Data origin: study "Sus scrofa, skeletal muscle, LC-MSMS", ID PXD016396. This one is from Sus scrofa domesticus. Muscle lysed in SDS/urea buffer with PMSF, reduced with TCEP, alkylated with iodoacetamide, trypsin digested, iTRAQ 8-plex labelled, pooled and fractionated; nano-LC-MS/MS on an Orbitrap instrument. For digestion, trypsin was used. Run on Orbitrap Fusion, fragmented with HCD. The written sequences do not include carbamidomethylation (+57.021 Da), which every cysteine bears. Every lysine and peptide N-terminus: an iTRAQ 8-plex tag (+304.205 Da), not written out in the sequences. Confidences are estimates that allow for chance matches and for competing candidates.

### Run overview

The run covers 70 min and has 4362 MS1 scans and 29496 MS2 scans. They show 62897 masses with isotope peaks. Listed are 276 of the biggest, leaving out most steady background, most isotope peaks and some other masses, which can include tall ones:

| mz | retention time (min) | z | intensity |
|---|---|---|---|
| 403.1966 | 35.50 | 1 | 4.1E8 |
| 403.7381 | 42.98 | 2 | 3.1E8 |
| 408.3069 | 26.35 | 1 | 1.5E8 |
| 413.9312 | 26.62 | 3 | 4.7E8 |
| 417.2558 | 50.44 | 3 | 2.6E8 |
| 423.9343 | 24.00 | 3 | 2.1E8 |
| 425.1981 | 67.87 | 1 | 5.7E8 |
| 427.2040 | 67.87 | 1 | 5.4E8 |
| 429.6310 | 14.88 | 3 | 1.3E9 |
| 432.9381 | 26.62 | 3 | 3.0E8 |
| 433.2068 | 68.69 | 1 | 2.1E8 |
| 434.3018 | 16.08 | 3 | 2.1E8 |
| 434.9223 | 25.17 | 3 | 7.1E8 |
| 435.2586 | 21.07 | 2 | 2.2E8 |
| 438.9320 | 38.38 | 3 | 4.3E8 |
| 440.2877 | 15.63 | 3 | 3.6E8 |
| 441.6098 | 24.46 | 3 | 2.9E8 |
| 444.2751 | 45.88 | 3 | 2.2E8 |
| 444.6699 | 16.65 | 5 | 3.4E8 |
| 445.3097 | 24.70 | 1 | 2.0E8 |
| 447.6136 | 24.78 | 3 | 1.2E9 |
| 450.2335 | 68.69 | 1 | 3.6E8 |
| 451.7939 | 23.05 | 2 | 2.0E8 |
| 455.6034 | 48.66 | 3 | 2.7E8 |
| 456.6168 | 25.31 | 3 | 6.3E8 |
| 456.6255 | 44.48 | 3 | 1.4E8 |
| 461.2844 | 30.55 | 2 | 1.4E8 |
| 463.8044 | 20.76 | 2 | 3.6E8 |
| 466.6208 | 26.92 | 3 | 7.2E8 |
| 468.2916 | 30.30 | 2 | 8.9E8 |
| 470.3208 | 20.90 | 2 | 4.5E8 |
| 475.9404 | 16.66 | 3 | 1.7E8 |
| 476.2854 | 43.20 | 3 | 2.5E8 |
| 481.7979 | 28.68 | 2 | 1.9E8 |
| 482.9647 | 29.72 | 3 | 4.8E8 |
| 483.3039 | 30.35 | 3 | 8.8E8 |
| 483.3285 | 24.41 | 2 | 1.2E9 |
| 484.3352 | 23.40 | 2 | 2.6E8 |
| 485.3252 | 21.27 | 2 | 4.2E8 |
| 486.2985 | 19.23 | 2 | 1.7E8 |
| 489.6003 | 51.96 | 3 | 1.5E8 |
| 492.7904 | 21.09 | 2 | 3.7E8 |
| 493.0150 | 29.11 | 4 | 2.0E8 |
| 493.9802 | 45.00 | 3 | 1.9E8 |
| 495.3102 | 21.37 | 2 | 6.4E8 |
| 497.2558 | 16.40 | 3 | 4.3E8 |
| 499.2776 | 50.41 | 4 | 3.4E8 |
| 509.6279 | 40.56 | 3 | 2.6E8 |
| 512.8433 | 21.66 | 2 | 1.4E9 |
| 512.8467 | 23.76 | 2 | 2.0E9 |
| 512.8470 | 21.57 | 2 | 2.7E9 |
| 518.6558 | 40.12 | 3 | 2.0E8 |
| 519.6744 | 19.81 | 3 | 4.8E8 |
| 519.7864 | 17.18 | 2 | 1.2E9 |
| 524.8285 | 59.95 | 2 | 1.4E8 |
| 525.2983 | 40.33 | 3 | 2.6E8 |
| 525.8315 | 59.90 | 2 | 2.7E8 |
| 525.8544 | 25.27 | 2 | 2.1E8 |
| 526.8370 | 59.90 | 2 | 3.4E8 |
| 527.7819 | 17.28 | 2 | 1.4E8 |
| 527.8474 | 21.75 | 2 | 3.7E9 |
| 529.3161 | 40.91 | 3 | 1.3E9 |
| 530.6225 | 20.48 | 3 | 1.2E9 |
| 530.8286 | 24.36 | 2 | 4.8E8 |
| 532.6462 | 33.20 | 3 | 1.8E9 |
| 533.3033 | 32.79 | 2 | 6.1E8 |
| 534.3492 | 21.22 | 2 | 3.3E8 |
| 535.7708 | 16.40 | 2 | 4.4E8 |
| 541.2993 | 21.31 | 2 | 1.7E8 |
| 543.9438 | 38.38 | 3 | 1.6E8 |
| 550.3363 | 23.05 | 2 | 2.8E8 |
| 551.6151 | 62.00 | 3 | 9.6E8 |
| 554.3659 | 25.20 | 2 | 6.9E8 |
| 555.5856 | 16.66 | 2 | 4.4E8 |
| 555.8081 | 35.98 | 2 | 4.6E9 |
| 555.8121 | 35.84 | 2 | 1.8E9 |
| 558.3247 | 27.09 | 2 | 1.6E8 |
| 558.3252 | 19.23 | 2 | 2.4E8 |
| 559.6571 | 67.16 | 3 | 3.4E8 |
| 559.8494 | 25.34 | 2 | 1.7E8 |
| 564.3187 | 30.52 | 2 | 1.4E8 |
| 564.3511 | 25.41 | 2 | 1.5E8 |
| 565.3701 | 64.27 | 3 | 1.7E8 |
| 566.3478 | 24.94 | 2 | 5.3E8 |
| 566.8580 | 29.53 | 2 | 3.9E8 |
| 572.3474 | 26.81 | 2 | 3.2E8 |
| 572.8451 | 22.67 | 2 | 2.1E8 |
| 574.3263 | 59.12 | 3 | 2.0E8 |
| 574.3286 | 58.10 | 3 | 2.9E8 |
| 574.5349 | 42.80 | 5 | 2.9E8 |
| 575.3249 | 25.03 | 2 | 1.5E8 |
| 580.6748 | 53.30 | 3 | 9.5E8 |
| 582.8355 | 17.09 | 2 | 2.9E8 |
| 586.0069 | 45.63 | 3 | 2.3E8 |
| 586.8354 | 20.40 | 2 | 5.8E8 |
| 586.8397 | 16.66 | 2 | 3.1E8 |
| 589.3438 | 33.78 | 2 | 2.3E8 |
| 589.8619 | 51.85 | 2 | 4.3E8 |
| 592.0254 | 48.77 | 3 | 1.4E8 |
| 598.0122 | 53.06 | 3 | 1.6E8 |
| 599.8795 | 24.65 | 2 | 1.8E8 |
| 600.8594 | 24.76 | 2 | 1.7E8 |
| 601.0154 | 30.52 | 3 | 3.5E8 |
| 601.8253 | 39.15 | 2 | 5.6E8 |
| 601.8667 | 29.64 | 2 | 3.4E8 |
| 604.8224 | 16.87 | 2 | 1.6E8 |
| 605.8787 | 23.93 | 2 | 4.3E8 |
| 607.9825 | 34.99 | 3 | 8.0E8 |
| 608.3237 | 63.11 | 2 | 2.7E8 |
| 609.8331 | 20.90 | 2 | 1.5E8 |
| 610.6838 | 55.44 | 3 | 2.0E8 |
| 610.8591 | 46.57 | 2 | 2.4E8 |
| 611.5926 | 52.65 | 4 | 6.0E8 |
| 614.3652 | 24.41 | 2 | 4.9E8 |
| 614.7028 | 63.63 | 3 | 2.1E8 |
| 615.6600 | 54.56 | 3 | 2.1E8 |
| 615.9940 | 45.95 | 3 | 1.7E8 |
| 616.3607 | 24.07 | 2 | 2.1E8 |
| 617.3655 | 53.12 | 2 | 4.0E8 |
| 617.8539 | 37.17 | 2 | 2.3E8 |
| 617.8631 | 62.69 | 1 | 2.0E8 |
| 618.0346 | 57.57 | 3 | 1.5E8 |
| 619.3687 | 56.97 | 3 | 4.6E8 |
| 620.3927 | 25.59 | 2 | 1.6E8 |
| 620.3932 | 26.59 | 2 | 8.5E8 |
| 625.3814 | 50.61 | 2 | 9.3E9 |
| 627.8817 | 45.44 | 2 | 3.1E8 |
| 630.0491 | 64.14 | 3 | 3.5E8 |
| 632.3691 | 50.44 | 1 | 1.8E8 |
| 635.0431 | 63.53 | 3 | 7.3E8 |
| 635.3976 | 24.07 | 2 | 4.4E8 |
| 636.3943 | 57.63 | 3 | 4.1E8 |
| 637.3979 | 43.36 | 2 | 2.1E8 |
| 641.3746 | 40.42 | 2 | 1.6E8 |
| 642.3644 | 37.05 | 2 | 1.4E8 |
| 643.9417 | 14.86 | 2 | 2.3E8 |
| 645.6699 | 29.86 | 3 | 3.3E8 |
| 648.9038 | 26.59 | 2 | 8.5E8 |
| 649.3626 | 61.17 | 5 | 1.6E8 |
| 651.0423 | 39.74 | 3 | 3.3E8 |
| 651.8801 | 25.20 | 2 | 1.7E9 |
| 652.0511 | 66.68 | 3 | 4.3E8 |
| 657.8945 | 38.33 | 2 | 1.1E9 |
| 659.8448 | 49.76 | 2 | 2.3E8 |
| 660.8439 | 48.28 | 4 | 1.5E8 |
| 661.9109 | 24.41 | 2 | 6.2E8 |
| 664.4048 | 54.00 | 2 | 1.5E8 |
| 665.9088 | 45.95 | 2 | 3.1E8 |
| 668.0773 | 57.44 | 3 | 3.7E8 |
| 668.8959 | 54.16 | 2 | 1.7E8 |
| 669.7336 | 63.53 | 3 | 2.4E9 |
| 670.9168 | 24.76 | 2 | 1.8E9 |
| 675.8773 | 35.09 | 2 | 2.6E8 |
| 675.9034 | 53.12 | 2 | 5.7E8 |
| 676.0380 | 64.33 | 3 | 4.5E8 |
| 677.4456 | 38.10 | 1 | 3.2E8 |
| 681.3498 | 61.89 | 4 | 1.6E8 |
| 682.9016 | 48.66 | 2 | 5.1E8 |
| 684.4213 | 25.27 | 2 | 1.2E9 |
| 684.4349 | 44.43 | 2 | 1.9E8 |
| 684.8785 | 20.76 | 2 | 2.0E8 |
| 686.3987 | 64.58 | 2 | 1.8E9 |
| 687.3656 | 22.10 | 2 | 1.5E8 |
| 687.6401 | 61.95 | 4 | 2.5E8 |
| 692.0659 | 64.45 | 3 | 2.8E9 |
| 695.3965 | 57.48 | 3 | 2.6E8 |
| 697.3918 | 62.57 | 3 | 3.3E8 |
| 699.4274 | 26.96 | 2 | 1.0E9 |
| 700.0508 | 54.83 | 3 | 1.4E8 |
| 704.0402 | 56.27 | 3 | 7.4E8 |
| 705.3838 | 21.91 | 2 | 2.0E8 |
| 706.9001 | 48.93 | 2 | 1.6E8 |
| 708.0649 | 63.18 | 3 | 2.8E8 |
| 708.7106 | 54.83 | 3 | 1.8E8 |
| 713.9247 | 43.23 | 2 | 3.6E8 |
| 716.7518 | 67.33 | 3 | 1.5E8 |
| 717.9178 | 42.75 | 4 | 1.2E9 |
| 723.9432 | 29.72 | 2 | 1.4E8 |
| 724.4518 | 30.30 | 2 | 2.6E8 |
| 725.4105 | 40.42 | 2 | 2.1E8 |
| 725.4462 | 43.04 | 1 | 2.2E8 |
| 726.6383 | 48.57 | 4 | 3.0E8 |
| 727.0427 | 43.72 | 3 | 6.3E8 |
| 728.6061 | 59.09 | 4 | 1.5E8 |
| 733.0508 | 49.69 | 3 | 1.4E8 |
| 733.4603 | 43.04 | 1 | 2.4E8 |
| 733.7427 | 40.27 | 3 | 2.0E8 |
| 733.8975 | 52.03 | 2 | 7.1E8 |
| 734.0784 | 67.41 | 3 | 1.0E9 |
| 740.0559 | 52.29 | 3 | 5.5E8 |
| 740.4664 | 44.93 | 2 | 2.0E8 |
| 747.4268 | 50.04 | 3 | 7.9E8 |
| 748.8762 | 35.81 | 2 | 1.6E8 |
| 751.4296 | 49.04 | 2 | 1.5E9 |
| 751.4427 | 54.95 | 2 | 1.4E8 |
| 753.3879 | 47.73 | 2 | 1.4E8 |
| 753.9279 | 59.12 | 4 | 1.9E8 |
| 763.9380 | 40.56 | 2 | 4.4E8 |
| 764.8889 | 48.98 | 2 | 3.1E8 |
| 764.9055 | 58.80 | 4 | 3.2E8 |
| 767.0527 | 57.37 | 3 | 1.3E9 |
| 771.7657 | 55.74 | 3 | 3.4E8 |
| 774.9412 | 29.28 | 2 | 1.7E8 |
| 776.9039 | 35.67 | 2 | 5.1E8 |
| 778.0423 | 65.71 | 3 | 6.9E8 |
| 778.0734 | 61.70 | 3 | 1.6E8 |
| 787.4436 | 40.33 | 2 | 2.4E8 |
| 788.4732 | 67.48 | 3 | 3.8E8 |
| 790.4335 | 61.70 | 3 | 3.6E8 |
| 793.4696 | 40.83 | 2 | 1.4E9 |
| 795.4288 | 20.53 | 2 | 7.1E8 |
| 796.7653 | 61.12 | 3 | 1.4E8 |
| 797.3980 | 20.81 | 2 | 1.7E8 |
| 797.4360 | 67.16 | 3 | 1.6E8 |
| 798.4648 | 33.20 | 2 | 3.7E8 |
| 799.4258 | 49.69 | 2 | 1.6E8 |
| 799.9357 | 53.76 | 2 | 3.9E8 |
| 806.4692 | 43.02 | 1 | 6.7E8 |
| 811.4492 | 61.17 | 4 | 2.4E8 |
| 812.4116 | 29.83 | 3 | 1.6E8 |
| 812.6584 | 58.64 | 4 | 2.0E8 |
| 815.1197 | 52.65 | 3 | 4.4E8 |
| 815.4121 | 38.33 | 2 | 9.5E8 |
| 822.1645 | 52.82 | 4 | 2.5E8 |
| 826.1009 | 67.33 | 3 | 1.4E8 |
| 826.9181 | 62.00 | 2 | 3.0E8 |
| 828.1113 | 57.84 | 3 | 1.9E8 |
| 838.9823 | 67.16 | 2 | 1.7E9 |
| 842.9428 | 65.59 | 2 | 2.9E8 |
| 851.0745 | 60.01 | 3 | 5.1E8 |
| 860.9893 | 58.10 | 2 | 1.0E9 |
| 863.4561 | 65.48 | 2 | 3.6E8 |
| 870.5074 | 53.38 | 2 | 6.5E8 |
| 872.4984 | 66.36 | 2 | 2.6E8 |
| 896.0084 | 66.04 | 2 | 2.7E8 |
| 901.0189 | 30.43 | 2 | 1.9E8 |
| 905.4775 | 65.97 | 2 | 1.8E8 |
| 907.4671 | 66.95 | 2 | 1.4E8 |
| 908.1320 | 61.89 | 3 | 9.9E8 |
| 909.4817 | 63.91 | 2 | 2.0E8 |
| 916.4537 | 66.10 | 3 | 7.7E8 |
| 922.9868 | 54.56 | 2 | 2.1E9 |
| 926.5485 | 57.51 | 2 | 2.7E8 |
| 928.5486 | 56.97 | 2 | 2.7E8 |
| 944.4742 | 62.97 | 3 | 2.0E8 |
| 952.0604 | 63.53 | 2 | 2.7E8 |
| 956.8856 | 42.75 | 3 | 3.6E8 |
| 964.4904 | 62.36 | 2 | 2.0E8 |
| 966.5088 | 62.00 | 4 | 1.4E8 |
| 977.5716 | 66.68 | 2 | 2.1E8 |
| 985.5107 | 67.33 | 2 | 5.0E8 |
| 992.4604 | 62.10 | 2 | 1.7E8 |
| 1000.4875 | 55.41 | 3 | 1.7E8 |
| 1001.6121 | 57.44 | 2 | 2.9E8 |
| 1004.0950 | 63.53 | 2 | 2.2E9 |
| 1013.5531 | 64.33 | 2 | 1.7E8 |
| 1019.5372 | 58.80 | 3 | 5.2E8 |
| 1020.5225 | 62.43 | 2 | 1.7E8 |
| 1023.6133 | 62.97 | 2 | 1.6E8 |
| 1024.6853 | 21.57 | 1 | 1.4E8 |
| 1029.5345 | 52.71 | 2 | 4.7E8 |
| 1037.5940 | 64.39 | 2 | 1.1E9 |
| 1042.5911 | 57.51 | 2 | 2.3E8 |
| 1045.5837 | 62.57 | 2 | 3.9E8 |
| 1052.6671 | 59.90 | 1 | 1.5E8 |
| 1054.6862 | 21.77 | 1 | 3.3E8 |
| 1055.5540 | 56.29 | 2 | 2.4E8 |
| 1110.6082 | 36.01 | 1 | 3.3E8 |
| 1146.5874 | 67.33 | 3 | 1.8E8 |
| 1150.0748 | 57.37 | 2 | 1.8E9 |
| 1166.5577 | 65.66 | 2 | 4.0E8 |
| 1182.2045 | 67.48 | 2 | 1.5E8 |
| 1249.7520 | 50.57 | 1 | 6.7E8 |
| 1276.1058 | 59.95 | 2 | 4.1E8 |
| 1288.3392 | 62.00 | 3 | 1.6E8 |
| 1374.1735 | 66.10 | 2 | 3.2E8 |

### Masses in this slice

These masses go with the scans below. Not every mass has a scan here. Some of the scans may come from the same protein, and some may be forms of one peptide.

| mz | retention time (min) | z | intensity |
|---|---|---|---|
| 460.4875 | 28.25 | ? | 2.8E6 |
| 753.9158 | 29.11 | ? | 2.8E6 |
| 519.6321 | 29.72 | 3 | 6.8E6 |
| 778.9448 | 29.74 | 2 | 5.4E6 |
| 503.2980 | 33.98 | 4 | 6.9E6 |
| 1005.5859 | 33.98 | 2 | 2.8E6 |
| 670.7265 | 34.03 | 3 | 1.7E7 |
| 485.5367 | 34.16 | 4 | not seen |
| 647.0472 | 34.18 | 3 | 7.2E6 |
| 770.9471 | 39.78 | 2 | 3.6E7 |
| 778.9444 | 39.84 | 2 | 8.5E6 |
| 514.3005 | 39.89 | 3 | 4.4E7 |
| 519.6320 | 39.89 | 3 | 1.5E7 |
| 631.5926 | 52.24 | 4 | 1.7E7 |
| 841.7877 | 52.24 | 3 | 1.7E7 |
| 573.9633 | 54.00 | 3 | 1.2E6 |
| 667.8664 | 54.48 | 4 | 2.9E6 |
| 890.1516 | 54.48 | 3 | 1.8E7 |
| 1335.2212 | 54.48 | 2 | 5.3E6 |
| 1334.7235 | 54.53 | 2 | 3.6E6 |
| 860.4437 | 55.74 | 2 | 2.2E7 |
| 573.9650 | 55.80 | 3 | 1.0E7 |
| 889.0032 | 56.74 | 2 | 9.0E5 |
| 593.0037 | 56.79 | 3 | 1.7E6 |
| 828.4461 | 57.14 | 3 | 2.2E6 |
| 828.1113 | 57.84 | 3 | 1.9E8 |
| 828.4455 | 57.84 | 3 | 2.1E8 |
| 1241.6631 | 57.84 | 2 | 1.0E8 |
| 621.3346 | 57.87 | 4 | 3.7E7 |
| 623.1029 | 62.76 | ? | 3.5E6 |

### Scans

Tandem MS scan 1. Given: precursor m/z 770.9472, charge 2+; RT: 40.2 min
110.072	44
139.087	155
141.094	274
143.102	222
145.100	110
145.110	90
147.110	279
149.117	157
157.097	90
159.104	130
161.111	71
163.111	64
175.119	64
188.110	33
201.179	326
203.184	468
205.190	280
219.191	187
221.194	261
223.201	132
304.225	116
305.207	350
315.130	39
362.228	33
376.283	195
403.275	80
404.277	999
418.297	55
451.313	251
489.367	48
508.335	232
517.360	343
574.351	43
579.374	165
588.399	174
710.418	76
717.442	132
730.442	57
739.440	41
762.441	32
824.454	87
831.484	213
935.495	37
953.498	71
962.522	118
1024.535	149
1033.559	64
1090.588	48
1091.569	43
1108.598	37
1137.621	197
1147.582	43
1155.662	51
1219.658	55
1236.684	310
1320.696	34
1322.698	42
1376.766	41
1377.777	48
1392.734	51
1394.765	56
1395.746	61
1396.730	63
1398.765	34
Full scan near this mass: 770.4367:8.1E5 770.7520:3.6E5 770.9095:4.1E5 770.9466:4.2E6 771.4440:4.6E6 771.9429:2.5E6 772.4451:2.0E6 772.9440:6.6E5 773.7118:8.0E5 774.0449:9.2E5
Likeliest peptide: VIAENMAGK (high)
Protein: Titin (A0A480SN35)
Fragment matches: {"int AEN": 315.130, "a1": 376.283, "b1": 404.277, "y1": 451.313, "a2": 489.367, "y2": 508.335, "b2": 517.360, "y3": 579.374, "b3": 588.399, "y4": 710.418, "b4": 717.442, "prec-NH3²⁺": 762.441, "y5": 824.454, "b5": 831.484, "y6-H2O": 935.495, "y6": 953.498, "b6": 962.522, "y7": 1024.535, "b7": 1033.559, "b8": 1090.588, "y8": 1137.621}

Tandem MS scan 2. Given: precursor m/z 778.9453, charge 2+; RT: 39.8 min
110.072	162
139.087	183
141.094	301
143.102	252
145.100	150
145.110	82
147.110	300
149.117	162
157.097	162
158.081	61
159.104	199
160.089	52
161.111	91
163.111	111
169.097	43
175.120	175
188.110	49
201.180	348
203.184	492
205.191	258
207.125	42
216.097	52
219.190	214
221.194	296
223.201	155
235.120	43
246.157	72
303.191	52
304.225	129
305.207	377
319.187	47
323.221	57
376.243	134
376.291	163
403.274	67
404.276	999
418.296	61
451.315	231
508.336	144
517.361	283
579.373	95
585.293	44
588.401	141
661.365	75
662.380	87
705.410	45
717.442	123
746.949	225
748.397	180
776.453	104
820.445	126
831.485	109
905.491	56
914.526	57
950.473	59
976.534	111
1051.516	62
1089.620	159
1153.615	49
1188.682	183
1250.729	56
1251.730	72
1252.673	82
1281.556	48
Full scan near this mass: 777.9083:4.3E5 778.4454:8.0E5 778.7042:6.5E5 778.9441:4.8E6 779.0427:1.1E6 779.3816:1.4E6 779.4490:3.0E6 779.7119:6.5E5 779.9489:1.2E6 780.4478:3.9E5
Compared with scan 1, this peptide measures about 16.00 Da heavier. The peaks in common include scan 1's b1, b2, b3, b4, b5, y1, y2 and y3. Moved by the same mass: scan 1's y8 to 1153.615.
Likeliest peptide: VIAENM[Oxidation]AGK (high)
Protein: Titin (A0A480SN35)
Fragment matches: {"b1": 404.276, "y1": 451.315, "y2": 508.336, "b2": 517.361, "y3": 579.373, "b3": 588.401, "b4": 717.442, "prec-CH4SO²⁺": 746.949, "y5-CH4SO": 776.453, "b5": 831.485, "y6-CH4SO": 905.491, "y7-CH4SO": 976.534, "y8-CH4SO": 1089.620, "y8": 1153.615}

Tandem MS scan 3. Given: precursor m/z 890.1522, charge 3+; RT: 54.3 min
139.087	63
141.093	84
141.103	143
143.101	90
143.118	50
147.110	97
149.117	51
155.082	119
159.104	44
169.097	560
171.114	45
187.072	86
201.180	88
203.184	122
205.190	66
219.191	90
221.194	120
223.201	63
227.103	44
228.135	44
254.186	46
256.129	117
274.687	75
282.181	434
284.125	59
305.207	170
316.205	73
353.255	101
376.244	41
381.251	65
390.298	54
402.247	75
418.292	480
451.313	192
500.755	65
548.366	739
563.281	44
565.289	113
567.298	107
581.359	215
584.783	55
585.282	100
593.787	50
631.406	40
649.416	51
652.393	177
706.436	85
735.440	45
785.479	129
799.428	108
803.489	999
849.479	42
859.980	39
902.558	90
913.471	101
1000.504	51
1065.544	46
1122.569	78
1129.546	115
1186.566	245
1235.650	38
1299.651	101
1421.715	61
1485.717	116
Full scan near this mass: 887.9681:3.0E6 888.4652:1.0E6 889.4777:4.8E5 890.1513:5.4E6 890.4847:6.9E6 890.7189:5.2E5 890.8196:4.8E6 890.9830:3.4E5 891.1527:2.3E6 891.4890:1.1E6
Likeliest peptide: IYAM[Oxidation]NSEGIGEPALVPGTPK (high)
Protein: Titin (A0A480SN35)
Fragment matches: {"int PA-CO": 141.103, "int GI-CO": 143.118, "int PG": 155.082, "int PA": 169.097, "int GI": 171.114, "int EG": 187.072, "int EP": 227.103, "int GIG": 228.135, "int PGT": 256.129, "y2²⁺": 274.687, "int PAL": 282.181, "int GEP": 284.125, "y3-H2O²⁺": 316.205, "int PALV": 381.251, "a1": 390.298, "y5²⁺": 402.247, "b1": 418.292, "y1": 451.313, "y2": 548.366, "b2": 581.359, "y3-H2O": 631.406, "y3": 649.416, "b3": 652.393, "y4": 706.436, "y5-H2O": 785.479, "b4": 799.428, "y5": 803.489, "b5-CH4SO": 849.479, "y6": 902.558, "b5": 913.471, "b6": 1000.504, "b7-CH4SO": 1065.544, "b8-CH4SO": 1122.569, "b7": 1129.546, "b8": 1186.566, "b9-CH4SO": 1235.650, "b9": 1299.651, "b11-CH4SO": 1421.715, "b11": 1485.717}

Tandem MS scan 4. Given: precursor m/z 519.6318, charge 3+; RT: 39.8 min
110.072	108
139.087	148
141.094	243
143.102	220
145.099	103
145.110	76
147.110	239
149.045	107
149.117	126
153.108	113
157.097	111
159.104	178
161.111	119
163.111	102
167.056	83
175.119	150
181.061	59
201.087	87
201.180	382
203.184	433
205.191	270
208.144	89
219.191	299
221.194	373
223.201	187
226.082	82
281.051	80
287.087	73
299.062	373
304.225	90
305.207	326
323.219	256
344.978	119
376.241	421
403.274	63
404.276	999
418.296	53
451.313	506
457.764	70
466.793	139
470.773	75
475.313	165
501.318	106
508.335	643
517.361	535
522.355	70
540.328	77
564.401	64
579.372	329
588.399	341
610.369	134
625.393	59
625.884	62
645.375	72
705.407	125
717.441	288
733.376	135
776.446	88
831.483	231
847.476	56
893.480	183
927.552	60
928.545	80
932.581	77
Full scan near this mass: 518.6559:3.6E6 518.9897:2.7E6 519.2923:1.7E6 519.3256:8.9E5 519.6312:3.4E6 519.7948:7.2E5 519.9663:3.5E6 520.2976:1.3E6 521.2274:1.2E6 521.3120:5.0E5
Same neutral mass as scan 2, in a different charge state and at about the same time. Recurring here: that scan's b1, b2, b3, b4, b5, y1, y2 and y3.
Likeliest peptide: VIAENM[Oxidation]AGK (high)
Protein: Titin (A0A480SN35)
Fragment matches: {"b1": 404.276, "y1": 451.313, "y2": 508.335, "b2": 517.361, "y3": 579.372, "b3": 588.399, "b4": 717.441, "y5-CH4SO": 776.446, "b5": 831.483}

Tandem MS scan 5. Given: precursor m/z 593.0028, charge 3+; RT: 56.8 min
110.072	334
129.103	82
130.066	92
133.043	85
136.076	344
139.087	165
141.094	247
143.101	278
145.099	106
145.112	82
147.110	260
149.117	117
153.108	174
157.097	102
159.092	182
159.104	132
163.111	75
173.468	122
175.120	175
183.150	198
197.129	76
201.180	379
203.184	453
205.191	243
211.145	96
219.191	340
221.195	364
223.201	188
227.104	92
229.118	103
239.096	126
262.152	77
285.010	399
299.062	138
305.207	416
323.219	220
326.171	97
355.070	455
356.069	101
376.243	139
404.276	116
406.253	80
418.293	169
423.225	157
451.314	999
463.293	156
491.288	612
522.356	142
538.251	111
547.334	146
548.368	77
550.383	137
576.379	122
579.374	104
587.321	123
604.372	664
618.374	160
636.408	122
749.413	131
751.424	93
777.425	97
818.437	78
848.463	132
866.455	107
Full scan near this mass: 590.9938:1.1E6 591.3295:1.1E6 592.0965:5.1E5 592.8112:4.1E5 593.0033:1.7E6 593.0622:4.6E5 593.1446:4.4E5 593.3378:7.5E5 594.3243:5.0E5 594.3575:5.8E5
Likeliest peptide: WLPPLDDGGAK (high)
Protein: Titin (A0A480SN35)
Fragment matches: {"W immonium": 159.092, "int PLD": 326.171, "y1": 451.314, "a1": 463.293, "b1": 491.288, "y2": 522.356, "int PPLDD": 538.251, "a2": 576.379, "y3": 579.374, "y9²⁺": 587.321, "b2": 604.372, "y4": 636.408, "y5": 751.424, "y6": 866.455}

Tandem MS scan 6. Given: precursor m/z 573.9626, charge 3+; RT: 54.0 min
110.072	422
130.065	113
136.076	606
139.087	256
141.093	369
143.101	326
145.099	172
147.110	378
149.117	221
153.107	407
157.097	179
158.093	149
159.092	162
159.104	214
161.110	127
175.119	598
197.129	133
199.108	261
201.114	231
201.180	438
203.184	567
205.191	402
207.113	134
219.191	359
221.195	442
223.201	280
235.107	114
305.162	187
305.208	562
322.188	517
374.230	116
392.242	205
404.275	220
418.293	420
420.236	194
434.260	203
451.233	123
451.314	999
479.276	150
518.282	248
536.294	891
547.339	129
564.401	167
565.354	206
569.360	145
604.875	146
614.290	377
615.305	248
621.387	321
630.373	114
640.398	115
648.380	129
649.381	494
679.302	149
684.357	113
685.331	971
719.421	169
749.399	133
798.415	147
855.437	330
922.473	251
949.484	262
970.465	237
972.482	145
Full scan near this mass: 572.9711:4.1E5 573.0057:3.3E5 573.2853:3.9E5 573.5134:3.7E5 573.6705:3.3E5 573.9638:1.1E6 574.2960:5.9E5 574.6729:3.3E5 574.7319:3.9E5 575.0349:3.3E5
Likeliest peptide: SSGLTDGIAYEFR (high)
Protein: Titin (A0A480SN35)
Fragment matches: {"Y immonium": 136.076, "y1-NH3": 158.093, "y1": 175.119, "y2-NH3": 305.162, "y2": 322.188, "b1": 392.242, "y3": 451.233, "b2": 479.276, "b3-H2O": 518.282, "b3": 536.294, "y4": 614.290, "a4": 621.387, "b4": 649.381, "y5": 685.331, "y6": 798.415, "y7": 855.437, "b7": 922.473, "y8": 970.465}

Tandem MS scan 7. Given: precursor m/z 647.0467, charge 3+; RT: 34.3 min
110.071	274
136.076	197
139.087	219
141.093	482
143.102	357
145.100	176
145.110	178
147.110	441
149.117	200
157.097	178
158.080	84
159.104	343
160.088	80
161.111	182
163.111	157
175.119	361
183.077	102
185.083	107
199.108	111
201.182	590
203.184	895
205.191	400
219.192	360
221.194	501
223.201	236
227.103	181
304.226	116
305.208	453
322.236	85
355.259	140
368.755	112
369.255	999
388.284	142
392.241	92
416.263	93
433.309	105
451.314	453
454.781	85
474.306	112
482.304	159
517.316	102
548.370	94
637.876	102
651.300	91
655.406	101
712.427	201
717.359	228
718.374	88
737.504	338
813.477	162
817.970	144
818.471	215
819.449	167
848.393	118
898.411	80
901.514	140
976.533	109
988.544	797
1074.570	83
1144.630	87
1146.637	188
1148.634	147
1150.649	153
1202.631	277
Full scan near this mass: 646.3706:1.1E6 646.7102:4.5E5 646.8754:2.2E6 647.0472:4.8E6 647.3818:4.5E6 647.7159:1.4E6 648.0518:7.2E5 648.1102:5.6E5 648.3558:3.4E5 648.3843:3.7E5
Likeliest peptide: KPEYTGGFK (high)
Protein: Titin (A0A480SN35)
Fragment matches: {"Y immonium": 136.076, "b1²⁺": 369.255, "y1": 451.314, "b3²⁺": 482.304, "y3": 655.406, "y4": 712.427, "b1": 737.504, "y5": 813.477, "y6": 976.533, "y8": 1202.631}

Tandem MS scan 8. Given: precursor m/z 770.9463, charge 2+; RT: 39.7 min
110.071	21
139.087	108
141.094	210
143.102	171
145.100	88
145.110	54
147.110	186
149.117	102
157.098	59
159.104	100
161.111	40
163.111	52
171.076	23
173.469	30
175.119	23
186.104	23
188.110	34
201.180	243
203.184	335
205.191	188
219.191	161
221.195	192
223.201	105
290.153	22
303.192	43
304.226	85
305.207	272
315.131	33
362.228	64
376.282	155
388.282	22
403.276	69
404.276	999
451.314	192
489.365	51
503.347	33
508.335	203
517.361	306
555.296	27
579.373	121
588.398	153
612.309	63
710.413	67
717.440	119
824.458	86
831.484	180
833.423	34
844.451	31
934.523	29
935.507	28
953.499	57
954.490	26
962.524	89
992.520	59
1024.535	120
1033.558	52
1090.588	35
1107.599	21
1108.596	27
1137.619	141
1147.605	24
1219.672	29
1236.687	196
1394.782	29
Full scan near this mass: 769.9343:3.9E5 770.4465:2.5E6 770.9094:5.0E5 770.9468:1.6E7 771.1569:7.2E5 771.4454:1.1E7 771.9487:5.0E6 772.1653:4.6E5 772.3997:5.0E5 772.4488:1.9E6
Same precursor as scan 1 and at about the same time. Shared peaks include scan 1's y1, y2, y3, y4, y5, y6, y7 and y8.
Likeliest peptide: VIAENMAGK (high)
Protein: Titin (A0A480SN35)
Fragment matches: {"a1": 376.282, "b1": 404.276, "y1": 451.314, "a2": 489.365, "y2": 508.335, "b2": 517.361, "y3": 579.373, "b3": 588.398, "y4": 710.413, "b4": 717.440, "y5": 824.458, "b5": 831.484, "a6": 934.523, "y6": 953.499, "b6": 962.524, "y7": 1024.535, "b7": 1033.558, "b8": 1090.588, "y8": 1137.619}

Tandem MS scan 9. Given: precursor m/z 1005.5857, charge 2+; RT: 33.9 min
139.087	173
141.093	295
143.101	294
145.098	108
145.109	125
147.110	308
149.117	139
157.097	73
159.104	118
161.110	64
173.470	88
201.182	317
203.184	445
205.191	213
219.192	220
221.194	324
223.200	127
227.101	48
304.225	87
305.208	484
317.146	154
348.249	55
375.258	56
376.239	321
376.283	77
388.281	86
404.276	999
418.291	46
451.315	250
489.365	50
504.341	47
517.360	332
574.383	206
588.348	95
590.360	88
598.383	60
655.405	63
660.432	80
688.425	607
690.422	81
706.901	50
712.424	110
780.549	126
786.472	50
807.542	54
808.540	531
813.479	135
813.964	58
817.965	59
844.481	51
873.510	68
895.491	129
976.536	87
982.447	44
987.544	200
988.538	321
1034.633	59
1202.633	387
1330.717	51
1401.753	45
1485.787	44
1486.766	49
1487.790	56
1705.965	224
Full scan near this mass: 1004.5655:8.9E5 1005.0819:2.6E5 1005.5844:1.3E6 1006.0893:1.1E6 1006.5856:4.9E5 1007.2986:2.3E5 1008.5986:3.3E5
Relative to scan 7, the neutral mass is about 71.04 Da heavier. Recurring here: that scan's y1, y3, y4, y5, y6 and y8. Moved by the same mass: that scan's b1 to 808.540 (b2 here).
Likeliest peptide: AKPEYTGGFK (high)
Protein: Titin (A0A480SN35)
Fragment matches: {"a1": 348.249, "y1": 451.315, "y2": 598.383, "y3": 655.405, "b8²⁺": 706.901, "y4": 712.424, "a2": 780.549, "b2": 808.540, "y5": 813.479, "y9²⁺": 817.965, "y6": 976.536, "b4": 1034.633, "y8": 1202.633}

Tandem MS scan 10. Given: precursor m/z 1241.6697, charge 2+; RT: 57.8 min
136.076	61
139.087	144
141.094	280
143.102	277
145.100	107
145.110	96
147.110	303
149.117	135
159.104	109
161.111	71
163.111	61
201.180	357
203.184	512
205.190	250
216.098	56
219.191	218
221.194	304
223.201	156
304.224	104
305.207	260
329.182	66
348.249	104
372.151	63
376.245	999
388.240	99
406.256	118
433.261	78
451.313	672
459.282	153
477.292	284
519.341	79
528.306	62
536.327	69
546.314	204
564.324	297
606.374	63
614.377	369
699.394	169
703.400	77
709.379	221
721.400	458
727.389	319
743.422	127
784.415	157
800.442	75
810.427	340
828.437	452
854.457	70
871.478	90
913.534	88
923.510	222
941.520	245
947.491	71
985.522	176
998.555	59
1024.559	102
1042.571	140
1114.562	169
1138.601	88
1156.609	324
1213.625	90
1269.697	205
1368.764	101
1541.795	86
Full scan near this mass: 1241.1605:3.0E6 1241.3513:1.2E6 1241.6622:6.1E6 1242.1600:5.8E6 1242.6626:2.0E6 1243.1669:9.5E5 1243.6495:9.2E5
Likeliest peptide: ATSYTITNLVENQEYK (high)
Protein: Titin (A0A480SN35)
Fragment matches: {"Y immonium": 136.076, "int TN": 216.098, "int ITN": 329.182, "a1": 348.249, "int ENQ": 372.151, "b1": 376.245, "y1": 451.313, "b2-H2O": 459.282, "b2": 477.292, "a3": 536.327, "b3-H2O": 546.314, "b3": 564.324, "y2": 614.377, "a4": 699.394, "b4-H2O": 709.379, "b4": 727.389, "y3": 743.422, "a5": 800.442, "b5-H2O": 810.427, "b5": 828.437, "y4-NH3": 854.457, "y4": 871.478, "b6-H2O": 923.510, "b6": 941.520, "y5": 985.522, "b7-H2O": 1024.559, "b7": 1042.571, "y6": 1114.562, "b8-H2O": 1138.601, "b8": 1156.609, "y7": 1213.625, "b9": 1269.697, "b10": 1368.764, "y10": 1541.795}

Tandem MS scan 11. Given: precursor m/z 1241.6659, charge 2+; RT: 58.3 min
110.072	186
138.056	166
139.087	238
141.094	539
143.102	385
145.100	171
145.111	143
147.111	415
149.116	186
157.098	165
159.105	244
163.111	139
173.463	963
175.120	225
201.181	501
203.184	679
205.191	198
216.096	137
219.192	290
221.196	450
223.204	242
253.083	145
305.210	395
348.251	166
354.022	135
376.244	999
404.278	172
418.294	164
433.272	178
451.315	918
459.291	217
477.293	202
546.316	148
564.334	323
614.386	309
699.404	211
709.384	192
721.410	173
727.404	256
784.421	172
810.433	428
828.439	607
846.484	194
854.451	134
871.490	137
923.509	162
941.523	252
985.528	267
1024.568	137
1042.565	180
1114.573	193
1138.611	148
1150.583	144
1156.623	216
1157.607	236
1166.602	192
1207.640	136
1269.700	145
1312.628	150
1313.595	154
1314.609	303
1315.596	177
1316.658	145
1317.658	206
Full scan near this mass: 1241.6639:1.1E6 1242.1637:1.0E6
The same precursor as scan 10. Shared peaks include that scan's b7, b8, b9, y1, y2, y4, y5 and y6.
Likeliest peptide: ATSYTITNLVENQEYK (high)
Protein: Titin (A0A480SN35)
Fragment matches: {"whole tag": 305.210, "a1": 348.251, "b1": 376.244, "y1": 451.315, "b2-H2O": 459.291, "b2": 477.293, "b3-H2O": 546.316, "b3": 564.334, "y2": 614.386, "a4": 699.404, "b4-H2O": 709.384, "b4": 727.404, "b5-H2O": 810.433, "b5": 828.439, "y4-NH3": 854.451, "y4": 871.490, "b6-H2O": 923.509, "b6": 941.523, "y5": 985.528, "b7-H2O": 1024.568, "b7": 1042.565, "y6": 1114.573, "b8-H2O": 1138.611, "b8": 1156.623, "b9": 1269.700}

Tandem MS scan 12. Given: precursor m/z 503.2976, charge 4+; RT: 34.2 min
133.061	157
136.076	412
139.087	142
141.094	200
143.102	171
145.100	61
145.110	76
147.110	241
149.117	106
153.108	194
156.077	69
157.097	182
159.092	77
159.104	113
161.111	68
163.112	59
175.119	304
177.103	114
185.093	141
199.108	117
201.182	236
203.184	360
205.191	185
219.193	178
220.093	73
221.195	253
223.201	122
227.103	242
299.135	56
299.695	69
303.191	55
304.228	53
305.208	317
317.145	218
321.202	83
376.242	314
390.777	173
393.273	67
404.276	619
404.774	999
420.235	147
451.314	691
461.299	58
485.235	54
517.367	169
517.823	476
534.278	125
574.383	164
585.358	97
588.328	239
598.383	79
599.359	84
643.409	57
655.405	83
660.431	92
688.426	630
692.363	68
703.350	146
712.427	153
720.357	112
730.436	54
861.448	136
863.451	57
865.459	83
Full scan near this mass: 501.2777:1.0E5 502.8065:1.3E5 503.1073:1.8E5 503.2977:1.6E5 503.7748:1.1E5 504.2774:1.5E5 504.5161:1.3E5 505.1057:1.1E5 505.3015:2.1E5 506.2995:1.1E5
Same neutral mass as scan 9, in a different charge state and at about the same time. Recurring here: that scan's y1, y2, y3 and y4.
Likeliest peptide: AKPEYTGGFK (high)
Protein: Titin (A0A480SN35)
Fragment matches: {"Y immonium": 136.076, "y2²⁺": 299.695, "b1": 376.242, "b2²⁺": 404.774, "y1": 451.314, "b4²⁺": 517.823, "y2": 598.383, "b5²⁺": 599.359, "y3": 655.405, "y4": 712.427}

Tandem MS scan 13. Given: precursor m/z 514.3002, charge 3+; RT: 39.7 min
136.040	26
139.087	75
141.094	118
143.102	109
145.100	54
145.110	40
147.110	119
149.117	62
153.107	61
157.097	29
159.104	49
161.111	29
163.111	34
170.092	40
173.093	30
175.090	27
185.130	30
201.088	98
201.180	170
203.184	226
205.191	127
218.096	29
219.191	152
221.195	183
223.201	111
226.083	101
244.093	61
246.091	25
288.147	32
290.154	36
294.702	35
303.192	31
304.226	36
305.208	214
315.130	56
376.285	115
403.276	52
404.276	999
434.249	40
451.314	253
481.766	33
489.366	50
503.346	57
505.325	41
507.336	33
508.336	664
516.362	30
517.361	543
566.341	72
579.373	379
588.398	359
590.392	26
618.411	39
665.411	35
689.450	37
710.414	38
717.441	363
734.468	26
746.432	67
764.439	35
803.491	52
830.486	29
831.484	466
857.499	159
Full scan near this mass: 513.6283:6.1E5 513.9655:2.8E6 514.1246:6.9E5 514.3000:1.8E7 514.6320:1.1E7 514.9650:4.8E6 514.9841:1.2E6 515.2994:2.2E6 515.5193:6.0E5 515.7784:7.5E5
The same neutral mass as scan 8, at another charge and at about the same time. The peaks in common include that scan's b2, b3, b4, b5, y1, y2, y3 and y4.
Likeliest peptide: VIAENMAGK (high)
Protein: Titin (A0A480SN35)
Fragment matches: {"int AE-CO": 173.093, "int AE": 201.088, "int NM-CO": 218.096, "int EN-H2O": 226.083, "int EN": 244.093, "int NM": 246.091, "int AEN": 315.130, "a1": 376.285, "b1": 404.276, "y1": 451.314, "a2": 489.366, "y2": 508.336, "b2": 517.361, "y3": 579.373, "b3": 588.398, "a4": 689.450, "y4": 710.414, "b4": 717.441, "a5": 803.491, "b5": 831.484}

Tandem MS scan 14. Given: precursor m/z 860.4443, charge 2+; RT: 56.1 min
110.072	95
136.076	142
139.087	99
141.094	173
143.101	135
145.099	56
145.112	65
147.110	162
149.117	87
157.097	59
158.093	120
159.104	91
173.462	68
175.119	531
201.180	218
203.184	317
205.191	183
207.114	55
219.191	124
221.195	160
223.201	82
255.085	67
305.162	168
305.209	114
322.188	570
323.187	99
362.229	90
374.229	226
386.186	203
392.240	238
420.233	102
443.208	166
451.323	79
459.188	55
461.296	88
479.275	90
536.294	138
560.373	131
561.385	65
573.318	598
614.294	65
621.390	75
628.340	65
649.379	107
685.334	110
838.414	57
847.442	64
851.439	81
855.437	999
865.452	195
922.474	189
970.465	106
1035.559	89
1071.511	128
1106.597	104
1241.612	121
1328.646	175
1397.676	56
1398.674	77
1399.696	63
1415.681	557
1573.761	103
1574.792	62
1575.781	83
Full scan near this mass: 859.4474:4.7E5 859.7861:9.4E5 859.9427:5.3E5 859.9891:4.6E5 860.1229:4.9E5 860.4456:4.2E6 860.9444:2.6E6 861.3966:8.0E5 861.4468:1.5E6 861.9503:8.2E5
The same neutral mass as scan 6, in a different charge state, but 2 min later. Shared peaks include scan 6's b4, b7, y1, y2, y4, y5, y7 and y8.
Likeliest peptide: SSGLTDGIAYEFR (high)
Protein: Titin (A0A480SN35)
Fragment matches: {"Y immonium": 136.076, "y1-NH3": 158.093, "y1": 175.119, "y2-NH3": 305.162, "y2": 322.188, "b1": 392.240, "b2": 479.275, "b3": 536.294, "y4": 614.294, "a4": 621.390, "b4": 649.379, "y5": 685.334, "y7-NH3": 838.414, "b6-H2O": 847.442, "prec-H2O²⁺": 851.439, "y7": 855.437, "b6": 865.452, "b7": 922.474, "y8": 970.465, "b8": 1035.559, "y9": 1071.511, "b9": 1106.597, "y11": 1241.612, "y12": 1328.646}

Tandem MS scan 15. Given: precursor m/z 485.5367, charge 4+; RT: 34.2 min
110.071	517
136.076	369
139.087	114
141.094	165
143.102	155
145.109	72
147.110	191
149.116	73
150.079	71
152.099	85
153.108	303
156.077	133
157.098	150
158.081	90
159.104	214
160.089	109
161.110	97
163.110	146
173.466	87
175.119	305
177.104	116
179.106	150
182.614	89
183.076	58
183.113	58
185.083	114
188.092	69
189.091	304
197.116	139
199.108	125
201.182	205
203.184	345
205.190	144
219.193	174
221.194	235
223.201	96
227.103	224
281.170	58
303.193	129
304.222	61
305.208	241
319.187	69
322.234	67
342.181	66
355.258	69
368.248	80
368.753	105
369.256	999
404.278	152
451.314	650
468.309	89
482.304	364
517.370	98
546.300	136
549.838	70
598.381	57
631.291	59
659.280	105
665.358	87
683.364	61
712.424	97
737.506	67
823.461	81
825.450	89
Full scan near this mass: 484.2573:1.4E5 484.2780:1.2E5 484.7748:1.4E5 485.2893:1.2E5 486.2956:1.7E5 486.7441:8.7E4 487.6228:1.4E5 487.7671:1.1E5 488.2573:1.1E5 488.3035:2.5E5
Same neutral mass as scan 7, at another charge and at about the same time. Recurring here: scan 7's b1, b1²⁺, b3²⁺, y1 and y4.
Likeliest peptide: KPEYTGGFK (high)
Protein: Titin (A0A480SN35)
Fragment matches: {"Y immonium": 136.076, "whole tag": 305.208, "b1²⁺": 369.256, "y1": 451.314, "b3²⁺": 482.304, "y2": 598.381, "y4": 712.424, "b1": 737.506}

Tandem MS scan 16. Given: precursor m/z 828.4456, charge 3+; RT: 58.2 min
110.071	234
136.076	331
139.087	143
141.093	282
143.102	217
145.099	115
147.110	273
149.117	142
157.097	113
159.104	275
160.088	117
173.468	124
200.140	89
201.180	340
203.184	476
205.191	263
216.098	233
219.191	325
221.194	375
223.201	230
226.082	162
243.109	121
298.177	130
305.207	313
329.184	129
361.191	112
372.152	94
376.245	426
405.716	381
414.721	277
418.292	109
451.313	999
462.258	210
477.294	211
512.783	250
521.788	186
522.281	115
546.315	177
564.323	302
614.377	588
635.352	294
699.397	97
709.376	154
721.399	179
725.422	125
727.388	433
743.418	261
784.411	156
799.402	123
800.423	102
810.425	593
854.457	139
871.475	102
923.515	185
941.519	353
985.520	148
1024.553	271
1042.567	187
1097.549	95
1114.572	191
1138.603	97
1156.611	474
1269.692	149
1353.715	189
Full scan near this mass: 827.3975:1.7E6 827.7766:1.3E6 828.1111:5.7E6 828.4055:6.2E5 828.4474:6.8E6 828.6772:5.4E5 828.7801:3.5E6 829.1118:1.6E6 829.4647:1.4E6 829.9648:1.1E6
Likeliest peptide: ATSYTITNLVENQEYK as its M+1 isotope (high)
Protein: Titin (A0A480SN35)
Fragment matches: {"Y immonium": 136.076, "int TN": 216.098, "int NQ": 243.109, "int ENQ": 372.152, "b1": 376.245, "y1": 451.313, "b2": 477.294, "b3-H2O": 546.315, "b3": 564.323, "y2": 614.377, "a4": 699.397, "b4-H2O": 709.376, "b4": 727.388, "y3": 743.418, "b5-H2O": 810.425, "y4-NH3": 854.457, "y4": 871.475, "b6-H2O": 923.515, "b6": 941.519, "y5": 985.520, "b7-H2O": 1024.553, "b7": 1042.567, "y6": 1114.572, "b8-H2O": 1138.603, "b8": 1156.611, "b9": 1269.692}

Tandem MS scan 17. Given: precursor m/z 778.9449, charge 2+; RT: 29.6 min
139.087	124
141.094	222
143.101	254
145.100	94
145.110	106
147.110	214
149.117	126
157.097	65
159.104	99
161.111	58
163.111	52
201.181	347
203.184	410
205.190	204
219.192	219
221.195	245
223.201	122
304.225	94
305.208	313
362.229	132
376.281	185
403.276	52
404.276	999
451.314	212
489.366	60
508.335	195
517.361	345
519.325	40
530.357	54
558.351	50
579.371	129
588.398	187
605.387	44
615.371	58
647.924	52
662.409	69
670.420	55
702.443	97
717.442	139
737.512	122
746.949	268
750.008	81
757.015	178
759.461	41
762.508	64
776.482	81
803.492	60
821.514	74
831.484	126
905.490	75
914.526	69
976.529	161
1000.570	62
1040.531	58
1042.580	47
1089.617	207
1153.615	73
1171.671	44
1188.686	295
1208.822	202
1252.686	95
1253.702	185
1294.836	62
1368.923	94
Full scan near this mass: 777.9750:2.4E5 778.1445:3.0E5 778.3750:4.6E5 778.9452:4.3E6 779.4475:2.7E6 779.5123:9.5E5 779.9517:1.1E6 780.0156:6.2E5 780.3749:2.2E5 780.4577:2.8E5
Same precursor as scan 2, but 10 min earlier. The peaks in common include scan 2's b2, b3, b4, b5, y1, y2, y3 and y8.
Likeliest peptide: VIAENM[Oxidation]AGK (high)
Protein: Titin (A0A480SN35)
Fragment matches: {"whole tag": 305.208, "a1": 376.281, "b1": 404.276, "y1": 451.314, "a2": 489.366, "y2": 508.335, "b2": 517.361, "y3": 579.371, "b3": 588.398, "y4-CH4SO": 662.409, "b4": 717.442, "prec-CH4SO²⁺": 746.949, "a5": 803.492, "b5": 831.484, "y6-CH4SO": 905.490, "y7-CH4SO": 976.529, "y7": 1040.531, "b8-CH4SO": 1042.580, "y8-CH4SO": 1089.617, "y8": 1153.615}
Looks chimeric with: GPVGPSGPPGK (2+, m/z 779.46): b3 558.351, y3 605.387, b4 615.371, y4 702.443, y5 759.461, y8 1000.570

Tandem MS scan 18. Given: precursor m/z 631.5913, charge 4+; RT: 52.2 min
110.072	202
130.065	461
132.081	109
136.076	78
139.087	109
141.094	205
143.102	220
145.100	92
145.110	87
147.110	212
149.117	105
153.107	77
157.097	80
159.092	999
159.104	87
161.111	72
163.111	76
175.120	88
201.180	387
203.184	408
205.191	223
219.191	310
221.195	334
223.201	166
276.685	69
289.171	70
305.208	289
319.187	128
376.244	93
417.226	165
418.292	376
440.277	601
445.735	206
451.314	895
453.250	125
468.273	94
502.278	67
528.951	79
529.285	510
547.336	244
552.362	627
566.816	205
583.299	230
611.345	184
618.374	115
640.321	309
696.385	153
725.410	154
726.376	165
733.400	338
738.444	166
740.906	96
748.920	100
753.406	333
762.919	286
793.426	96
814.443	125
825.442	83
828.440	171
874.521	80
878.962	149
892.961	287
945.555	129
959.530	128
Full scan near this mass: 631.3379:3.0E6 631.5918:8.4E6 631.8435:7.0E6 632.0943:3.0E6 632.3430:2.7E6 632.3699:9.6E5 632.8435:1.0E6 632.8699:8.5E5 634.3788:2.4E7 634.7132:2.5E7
Likeliest peptide: LEADVSGRPPPTMEWTK as its M+1 isotope (high)
Protein: Titin (A0A480SN35)
Fragment matches: {"W immonium": 159.092, "y2²⁺": 276.685, "b1": 418.292, "y1": 451.314, "b2": 547.336, "y2": 552.362, "b8²⁺": 566.816, "b3": 618.374, "b4": 733.400, "y3": 738.444, "b12²⁺": 762.919, "y11-H2O²⁺": 793.426, "b13²⁺": 828.440, "b14²⁺": 892.961}

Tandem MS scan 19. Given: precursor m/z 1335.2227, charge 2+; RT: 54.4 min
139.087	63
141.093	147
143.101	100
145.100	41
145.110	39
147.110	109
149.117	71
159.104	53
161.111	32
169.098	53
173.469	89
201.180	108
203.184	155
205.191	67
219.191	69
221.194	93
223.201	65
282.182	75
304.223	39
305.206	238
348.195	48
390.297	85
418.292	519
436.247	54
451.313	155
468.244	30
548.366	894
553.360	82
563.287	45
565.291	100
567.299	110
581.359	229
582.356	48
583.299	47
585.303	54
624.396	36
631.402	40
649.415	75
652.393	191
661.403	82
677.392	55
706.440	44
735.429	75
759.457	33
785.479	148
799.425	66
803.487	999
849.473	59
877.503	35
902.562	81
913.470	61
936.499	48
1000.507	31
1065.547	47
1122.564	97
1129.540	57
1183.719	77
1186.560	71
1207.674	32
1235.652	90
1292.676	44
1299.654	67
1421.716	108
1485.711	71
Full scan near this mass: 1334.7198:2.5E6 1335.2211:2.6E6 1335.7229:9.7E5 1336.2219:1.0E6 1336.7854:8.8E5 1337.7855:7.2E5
Likeliest peptide: IYAM[Oxidation]NSEGIGEPALVPGTPK as its M+1 isotope (high)
Protein: Titin (A0A480SN35)
Fragment matches: {"int PA": 169.098, "int PAL": 282.182, "a1": 390.297, "b1": 418.292, "y1": 451.313, "y2": 548.366, "a2": 553.360, "b2": 581.359, "a3": 624.396, "y3-H2O": 631.402, "y3": 649.415, "b3": 652.393, "y4": 706.440, "b4-CH4SO": 735.429, "y5-H2O": 785.479, "b4": 799.425, "y5": 803.487, "b5-CH4SO": 849.473, "y6": 902.562, "b5": 913.470, "b6-CH4SO": 936.499, "b6": 1000.507, "b7-CH4SO": 1065.547, "b8-CH4SO": 1122.564, "b7": 1129.540, "y9": 1183.719, "b8": 1186.560, "b9-CH4SO": 1235.652, "b10-CH4SO": 1292.676, "b9": 1299.654, "b11-CH4SO": 1421.716, "b11": 1485.711}

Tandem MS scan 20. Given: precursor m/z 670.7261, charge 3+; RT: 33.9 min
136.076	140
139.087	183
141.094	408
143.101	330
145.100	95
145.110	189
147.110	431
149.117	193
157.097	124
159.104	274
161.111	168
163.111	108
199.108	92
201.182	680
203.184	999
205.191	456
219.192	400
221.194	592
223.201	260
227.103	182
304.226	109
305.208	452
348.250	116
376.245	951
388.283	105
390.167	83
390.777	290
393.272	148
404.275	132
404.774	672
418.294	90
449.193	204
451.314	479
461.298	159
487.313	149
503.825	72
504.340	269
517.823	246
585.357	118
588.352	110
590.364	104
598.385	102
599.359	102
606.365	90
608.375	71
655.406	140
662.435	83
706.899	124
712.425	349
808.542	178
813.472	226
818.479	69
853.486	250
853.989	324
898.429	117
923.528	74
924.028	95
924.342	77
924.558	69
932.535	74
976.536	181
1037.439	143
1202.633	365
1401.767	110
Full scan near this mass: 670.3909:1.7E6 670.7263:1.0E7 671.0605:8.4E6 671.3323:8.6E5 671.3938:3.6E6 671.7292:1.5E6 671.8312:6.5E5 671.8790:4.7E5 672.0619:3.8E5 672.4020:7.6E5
Same neutral mass as scan 9, at another charge and at about the same time. Shared peaks include scan 9's b8²⁺, y1, y2, y3, y4, y5, y6 and y8.
Likeliest peptide: AKPEYTGGFK (high)
Protein: Titin (A0A480SN35)
Fragment matches: {"Y immonium": 136.076, "a1": 348.250, "b1": 376.245, "int PEY": 390.167, "b2²⁺": 404.774, "y1": 451.314, "b4²⁺": 517.823, "y2": 598.385, "b5²⁺": 599.359, "y3": 655.406, "b8²⁺": 706.899, "y4": 712.425, "b2": 808.542, "y5": 813.472, "y6": 976.536, "y8": 1202.633}

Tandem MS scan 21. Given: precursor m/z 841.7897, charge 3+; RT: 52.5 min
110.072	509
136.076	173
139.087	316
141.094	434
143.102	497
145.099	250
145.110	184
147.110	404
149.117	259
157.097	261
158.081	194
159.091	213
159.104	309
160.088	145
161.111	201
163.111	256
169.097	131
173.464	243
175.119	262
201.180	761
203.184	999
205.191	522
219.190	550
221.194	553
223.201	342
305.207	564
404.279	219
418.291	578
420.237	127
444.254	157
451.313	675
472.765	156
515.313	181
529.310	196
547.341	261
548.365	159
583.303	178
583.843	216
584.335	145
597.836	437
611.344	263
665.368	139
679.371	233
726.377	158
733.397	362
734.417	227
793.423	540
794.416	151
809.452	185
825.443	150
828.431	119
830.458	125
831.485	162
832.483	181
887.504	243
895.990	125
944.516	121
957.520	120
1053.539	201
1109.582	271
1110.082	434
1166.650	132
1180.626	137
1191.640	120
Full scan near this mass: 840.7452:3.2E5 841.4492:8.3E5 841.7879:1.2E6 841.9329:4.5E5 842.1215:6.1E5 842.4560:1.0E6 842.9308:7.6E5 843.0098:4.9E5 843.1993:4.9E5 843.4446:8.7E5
Likeliest peptide: LEADVSGRPPPTMEWTK as its M+1 isotope (low)
Protein: Titin (A0A480SN35), if the peptide is right
Fragment matches: {"W immonium": 159.091, "whole tag": 305.207, "b1": 418.291, "y1": 451.313, "b2": 547.341, "b4": 733.397, "y11-H2O²⁺": 793.423, "b13²⁺": 828.431}

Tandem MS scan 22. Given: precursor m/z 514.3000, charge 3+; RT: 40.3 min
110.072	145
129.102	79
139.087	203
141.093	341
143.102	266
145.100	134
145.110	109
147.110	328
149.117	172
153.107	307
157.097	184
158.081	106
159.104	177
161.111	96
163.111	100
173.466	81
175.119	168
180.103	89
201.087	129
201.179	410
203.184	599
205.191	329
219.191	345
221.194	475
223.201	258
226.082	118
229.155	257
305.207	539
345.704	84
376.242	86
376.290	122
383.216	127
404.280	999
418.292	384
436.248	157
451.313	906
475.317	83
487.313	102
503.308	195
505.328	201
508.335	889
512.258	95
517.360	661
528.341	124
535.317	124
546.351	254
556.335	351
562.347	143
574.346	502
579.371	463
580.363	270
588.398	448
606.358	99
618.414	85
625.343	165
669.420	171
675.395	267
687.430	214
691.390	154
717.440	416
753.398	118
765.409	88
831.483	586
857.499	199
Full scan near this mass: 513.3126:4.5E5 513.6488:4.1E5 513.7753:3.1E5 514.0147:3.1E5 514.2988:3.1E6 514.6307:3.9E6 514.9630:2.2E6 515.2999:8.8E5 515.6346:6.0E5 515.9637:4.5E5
Same neutral mass as scan 8, in a different charge state. Recurring here: that scan's b1, b2, b3, b4, b5, y1, y2 and y3.
Likeliest peptide: VIAENMAGK (high)
Protein: Titin (A0A480SN35)
Fragment matches: {"b1": 404.280, "y1": 451.313, "y2": 508.335, "b2": 517.360, "y3-NH3": 562.347, "y3": 579.371, "b3": 588.398, "b4": 717.440, "b5": 831.483}

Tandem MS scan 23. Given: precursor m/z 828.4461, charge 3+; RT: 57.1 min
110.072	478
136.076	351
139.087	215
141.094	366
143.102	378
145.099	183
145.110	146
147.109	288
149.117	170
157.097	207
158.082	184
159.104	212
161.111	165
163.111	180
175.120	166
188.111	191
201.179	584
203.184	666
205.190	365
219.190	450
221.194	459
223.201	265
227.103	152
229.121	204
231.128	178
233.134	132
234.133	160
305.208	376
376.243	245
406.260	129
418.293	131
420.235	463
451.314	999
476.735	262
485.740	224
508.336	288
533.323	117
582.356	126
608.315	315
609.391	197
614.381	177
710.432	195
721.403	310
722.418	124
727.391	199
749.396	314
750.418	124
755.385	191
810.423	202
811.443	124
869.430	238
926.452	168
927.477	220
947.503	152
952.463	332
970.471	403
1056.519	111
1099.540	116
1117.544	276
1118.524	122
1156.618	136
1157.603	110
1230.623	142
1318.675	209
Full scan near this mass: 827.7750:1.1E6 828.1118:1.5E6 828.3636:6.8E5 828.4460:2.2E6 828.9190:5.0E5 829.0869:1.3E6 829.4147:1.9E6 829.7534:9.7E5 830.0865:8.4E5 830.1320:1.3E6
Likeliest peptide: ATSYTITNLVENQEYK as its M+1 isotope (very low); or DPETYKASVGSQPPSRR (very low)
The fragments do not clearly separate these candidates.
Protein: Titin (A0A480SN35), if the peptide is right
Fragment matches, assuming the first: {"Y immonium": 136.076, "b1": 376.243, "y1": 451.314, "y2": 614.381, "b4": 727.391, "b5-H2O": 810.423, "b8": 1156.618}

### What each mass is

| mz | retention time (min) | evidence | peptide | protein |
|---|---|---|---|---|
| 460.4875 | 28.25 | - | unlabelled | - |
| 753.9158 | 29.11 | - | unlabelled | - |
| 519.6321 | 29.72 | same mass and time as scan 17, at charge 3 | VIAENM[Oxidation]AGK | Titin (A0A480SN35) |
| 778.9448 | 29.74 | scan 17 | VIAENM[Oxidation]AGK | Titin (A0A480SN35) |
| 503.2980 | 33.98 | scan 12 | AKPEYTGGFK | Titin (A0A480SN35) |
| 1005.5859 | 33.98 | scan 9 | AKPEYTGGFK | Titin (A0A480SN35) |
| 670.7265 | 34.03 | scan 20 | AKPEYTGGFK | Titin (A0A480SN35) |
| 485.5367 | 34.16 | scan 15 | KPEYTGGFK | Titin (A0A480SN35) |
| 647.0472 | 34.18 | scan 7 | KPEYTGGFK | Titin (A0A480SN35) |
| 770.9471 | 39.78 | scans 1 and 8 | VIAENMAGK | Titin (A0A480SN35) |
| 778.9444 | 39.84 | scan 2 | VIAENM[Oxidation]AGK | Titin (A0A480SN35) |
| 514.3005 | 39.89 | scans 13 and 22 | VIAENMAGK | Titin (A0A480SN35) |
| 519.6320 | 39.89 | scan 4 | VIAENM[Oxidation]AGK | Titin (A0A480SN35) |
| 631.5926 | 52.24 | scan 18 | LEADVSGRPPPTMEWTK as its M+1 isotope | Titin (A0A480SN35) |
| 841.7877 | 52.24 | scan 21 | LEADVSGRPPPTMEWTK as its M+1 isotope (uncertain) | Titin (A0A480SN35), if the peptide is right |
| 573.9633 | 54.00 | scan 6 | SSGLTDGIAYEFR | Titin (A0A480SN35) |
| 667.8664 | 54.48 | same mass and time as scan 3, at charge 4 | IYAM[Oxidation]NSEGIGEPALVPGTPK | Titin (A0A480SN35) |
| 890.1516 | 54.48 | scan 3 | IYAM[Oxidation]NSEGIGEPALVPGTPK | Titin (A0A480SN35) |
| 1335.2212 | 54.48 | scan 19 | IYAM[Oxidation]NSEGIGEPALVPGTPK as its M+1 isotope | Titin (A0A480SN35) |
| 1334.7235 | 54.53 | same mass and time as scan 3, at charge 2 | IYAM[Oxidation]NSEGIGEPALVPGTPK | Titin (A0A480SN35) |
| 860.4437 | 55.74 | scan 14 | SSGLTDGIAYEFR | Titin (A0A480SN35) |
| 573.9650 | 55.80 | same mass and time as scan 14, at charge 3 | SSGLTDGIAYEFR | Titin (A0A480SN35) |
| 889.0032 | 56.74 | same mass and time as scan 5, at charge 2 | WLPPLDDGGAK | Titin (A0A480SN35) |
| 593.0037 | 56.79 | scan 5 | WLPPLDDGGAK | Titin (A0A480SN35) |
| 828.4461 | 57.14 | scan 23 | ATSYTITNLVENQEYK as its M+1 isotope (only a guess) | Titin (A0A480SN35), if the peptide is right |
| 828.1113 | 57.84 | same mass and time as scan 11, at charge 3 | ATSYTITNLVENQEYK | Titin (A0A480SN35) |
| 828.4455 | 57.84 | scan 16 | ATSYTITNLVENQEYK as its M+1 isotope | Titin (A0A480SN35) |
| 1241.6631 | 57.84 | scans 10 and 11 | ATSYTITNLVENQEYK | Titin (A0A480SN35) |
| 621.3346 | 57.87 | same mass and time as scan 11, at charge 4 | ATSYTITNLVENQEYK | Titin (A0A480SN35) |
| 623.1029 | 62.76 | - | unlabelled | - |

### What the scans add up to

- Scans 1, 2, 3, 4, 5, 6, 7, 8, 9, 10, 11, 12, 13, 14, 15, 16, 17, 18, 19, 20 and 22: 8 peptides of Titin (A0A480SN35). These scans cover residues 16095-16116, 16153-16162, 16256-16272, 16351-16361, 16588-16603 and 16606-16625 of its 28113 residues. Scans 21 and 23 may belong here too.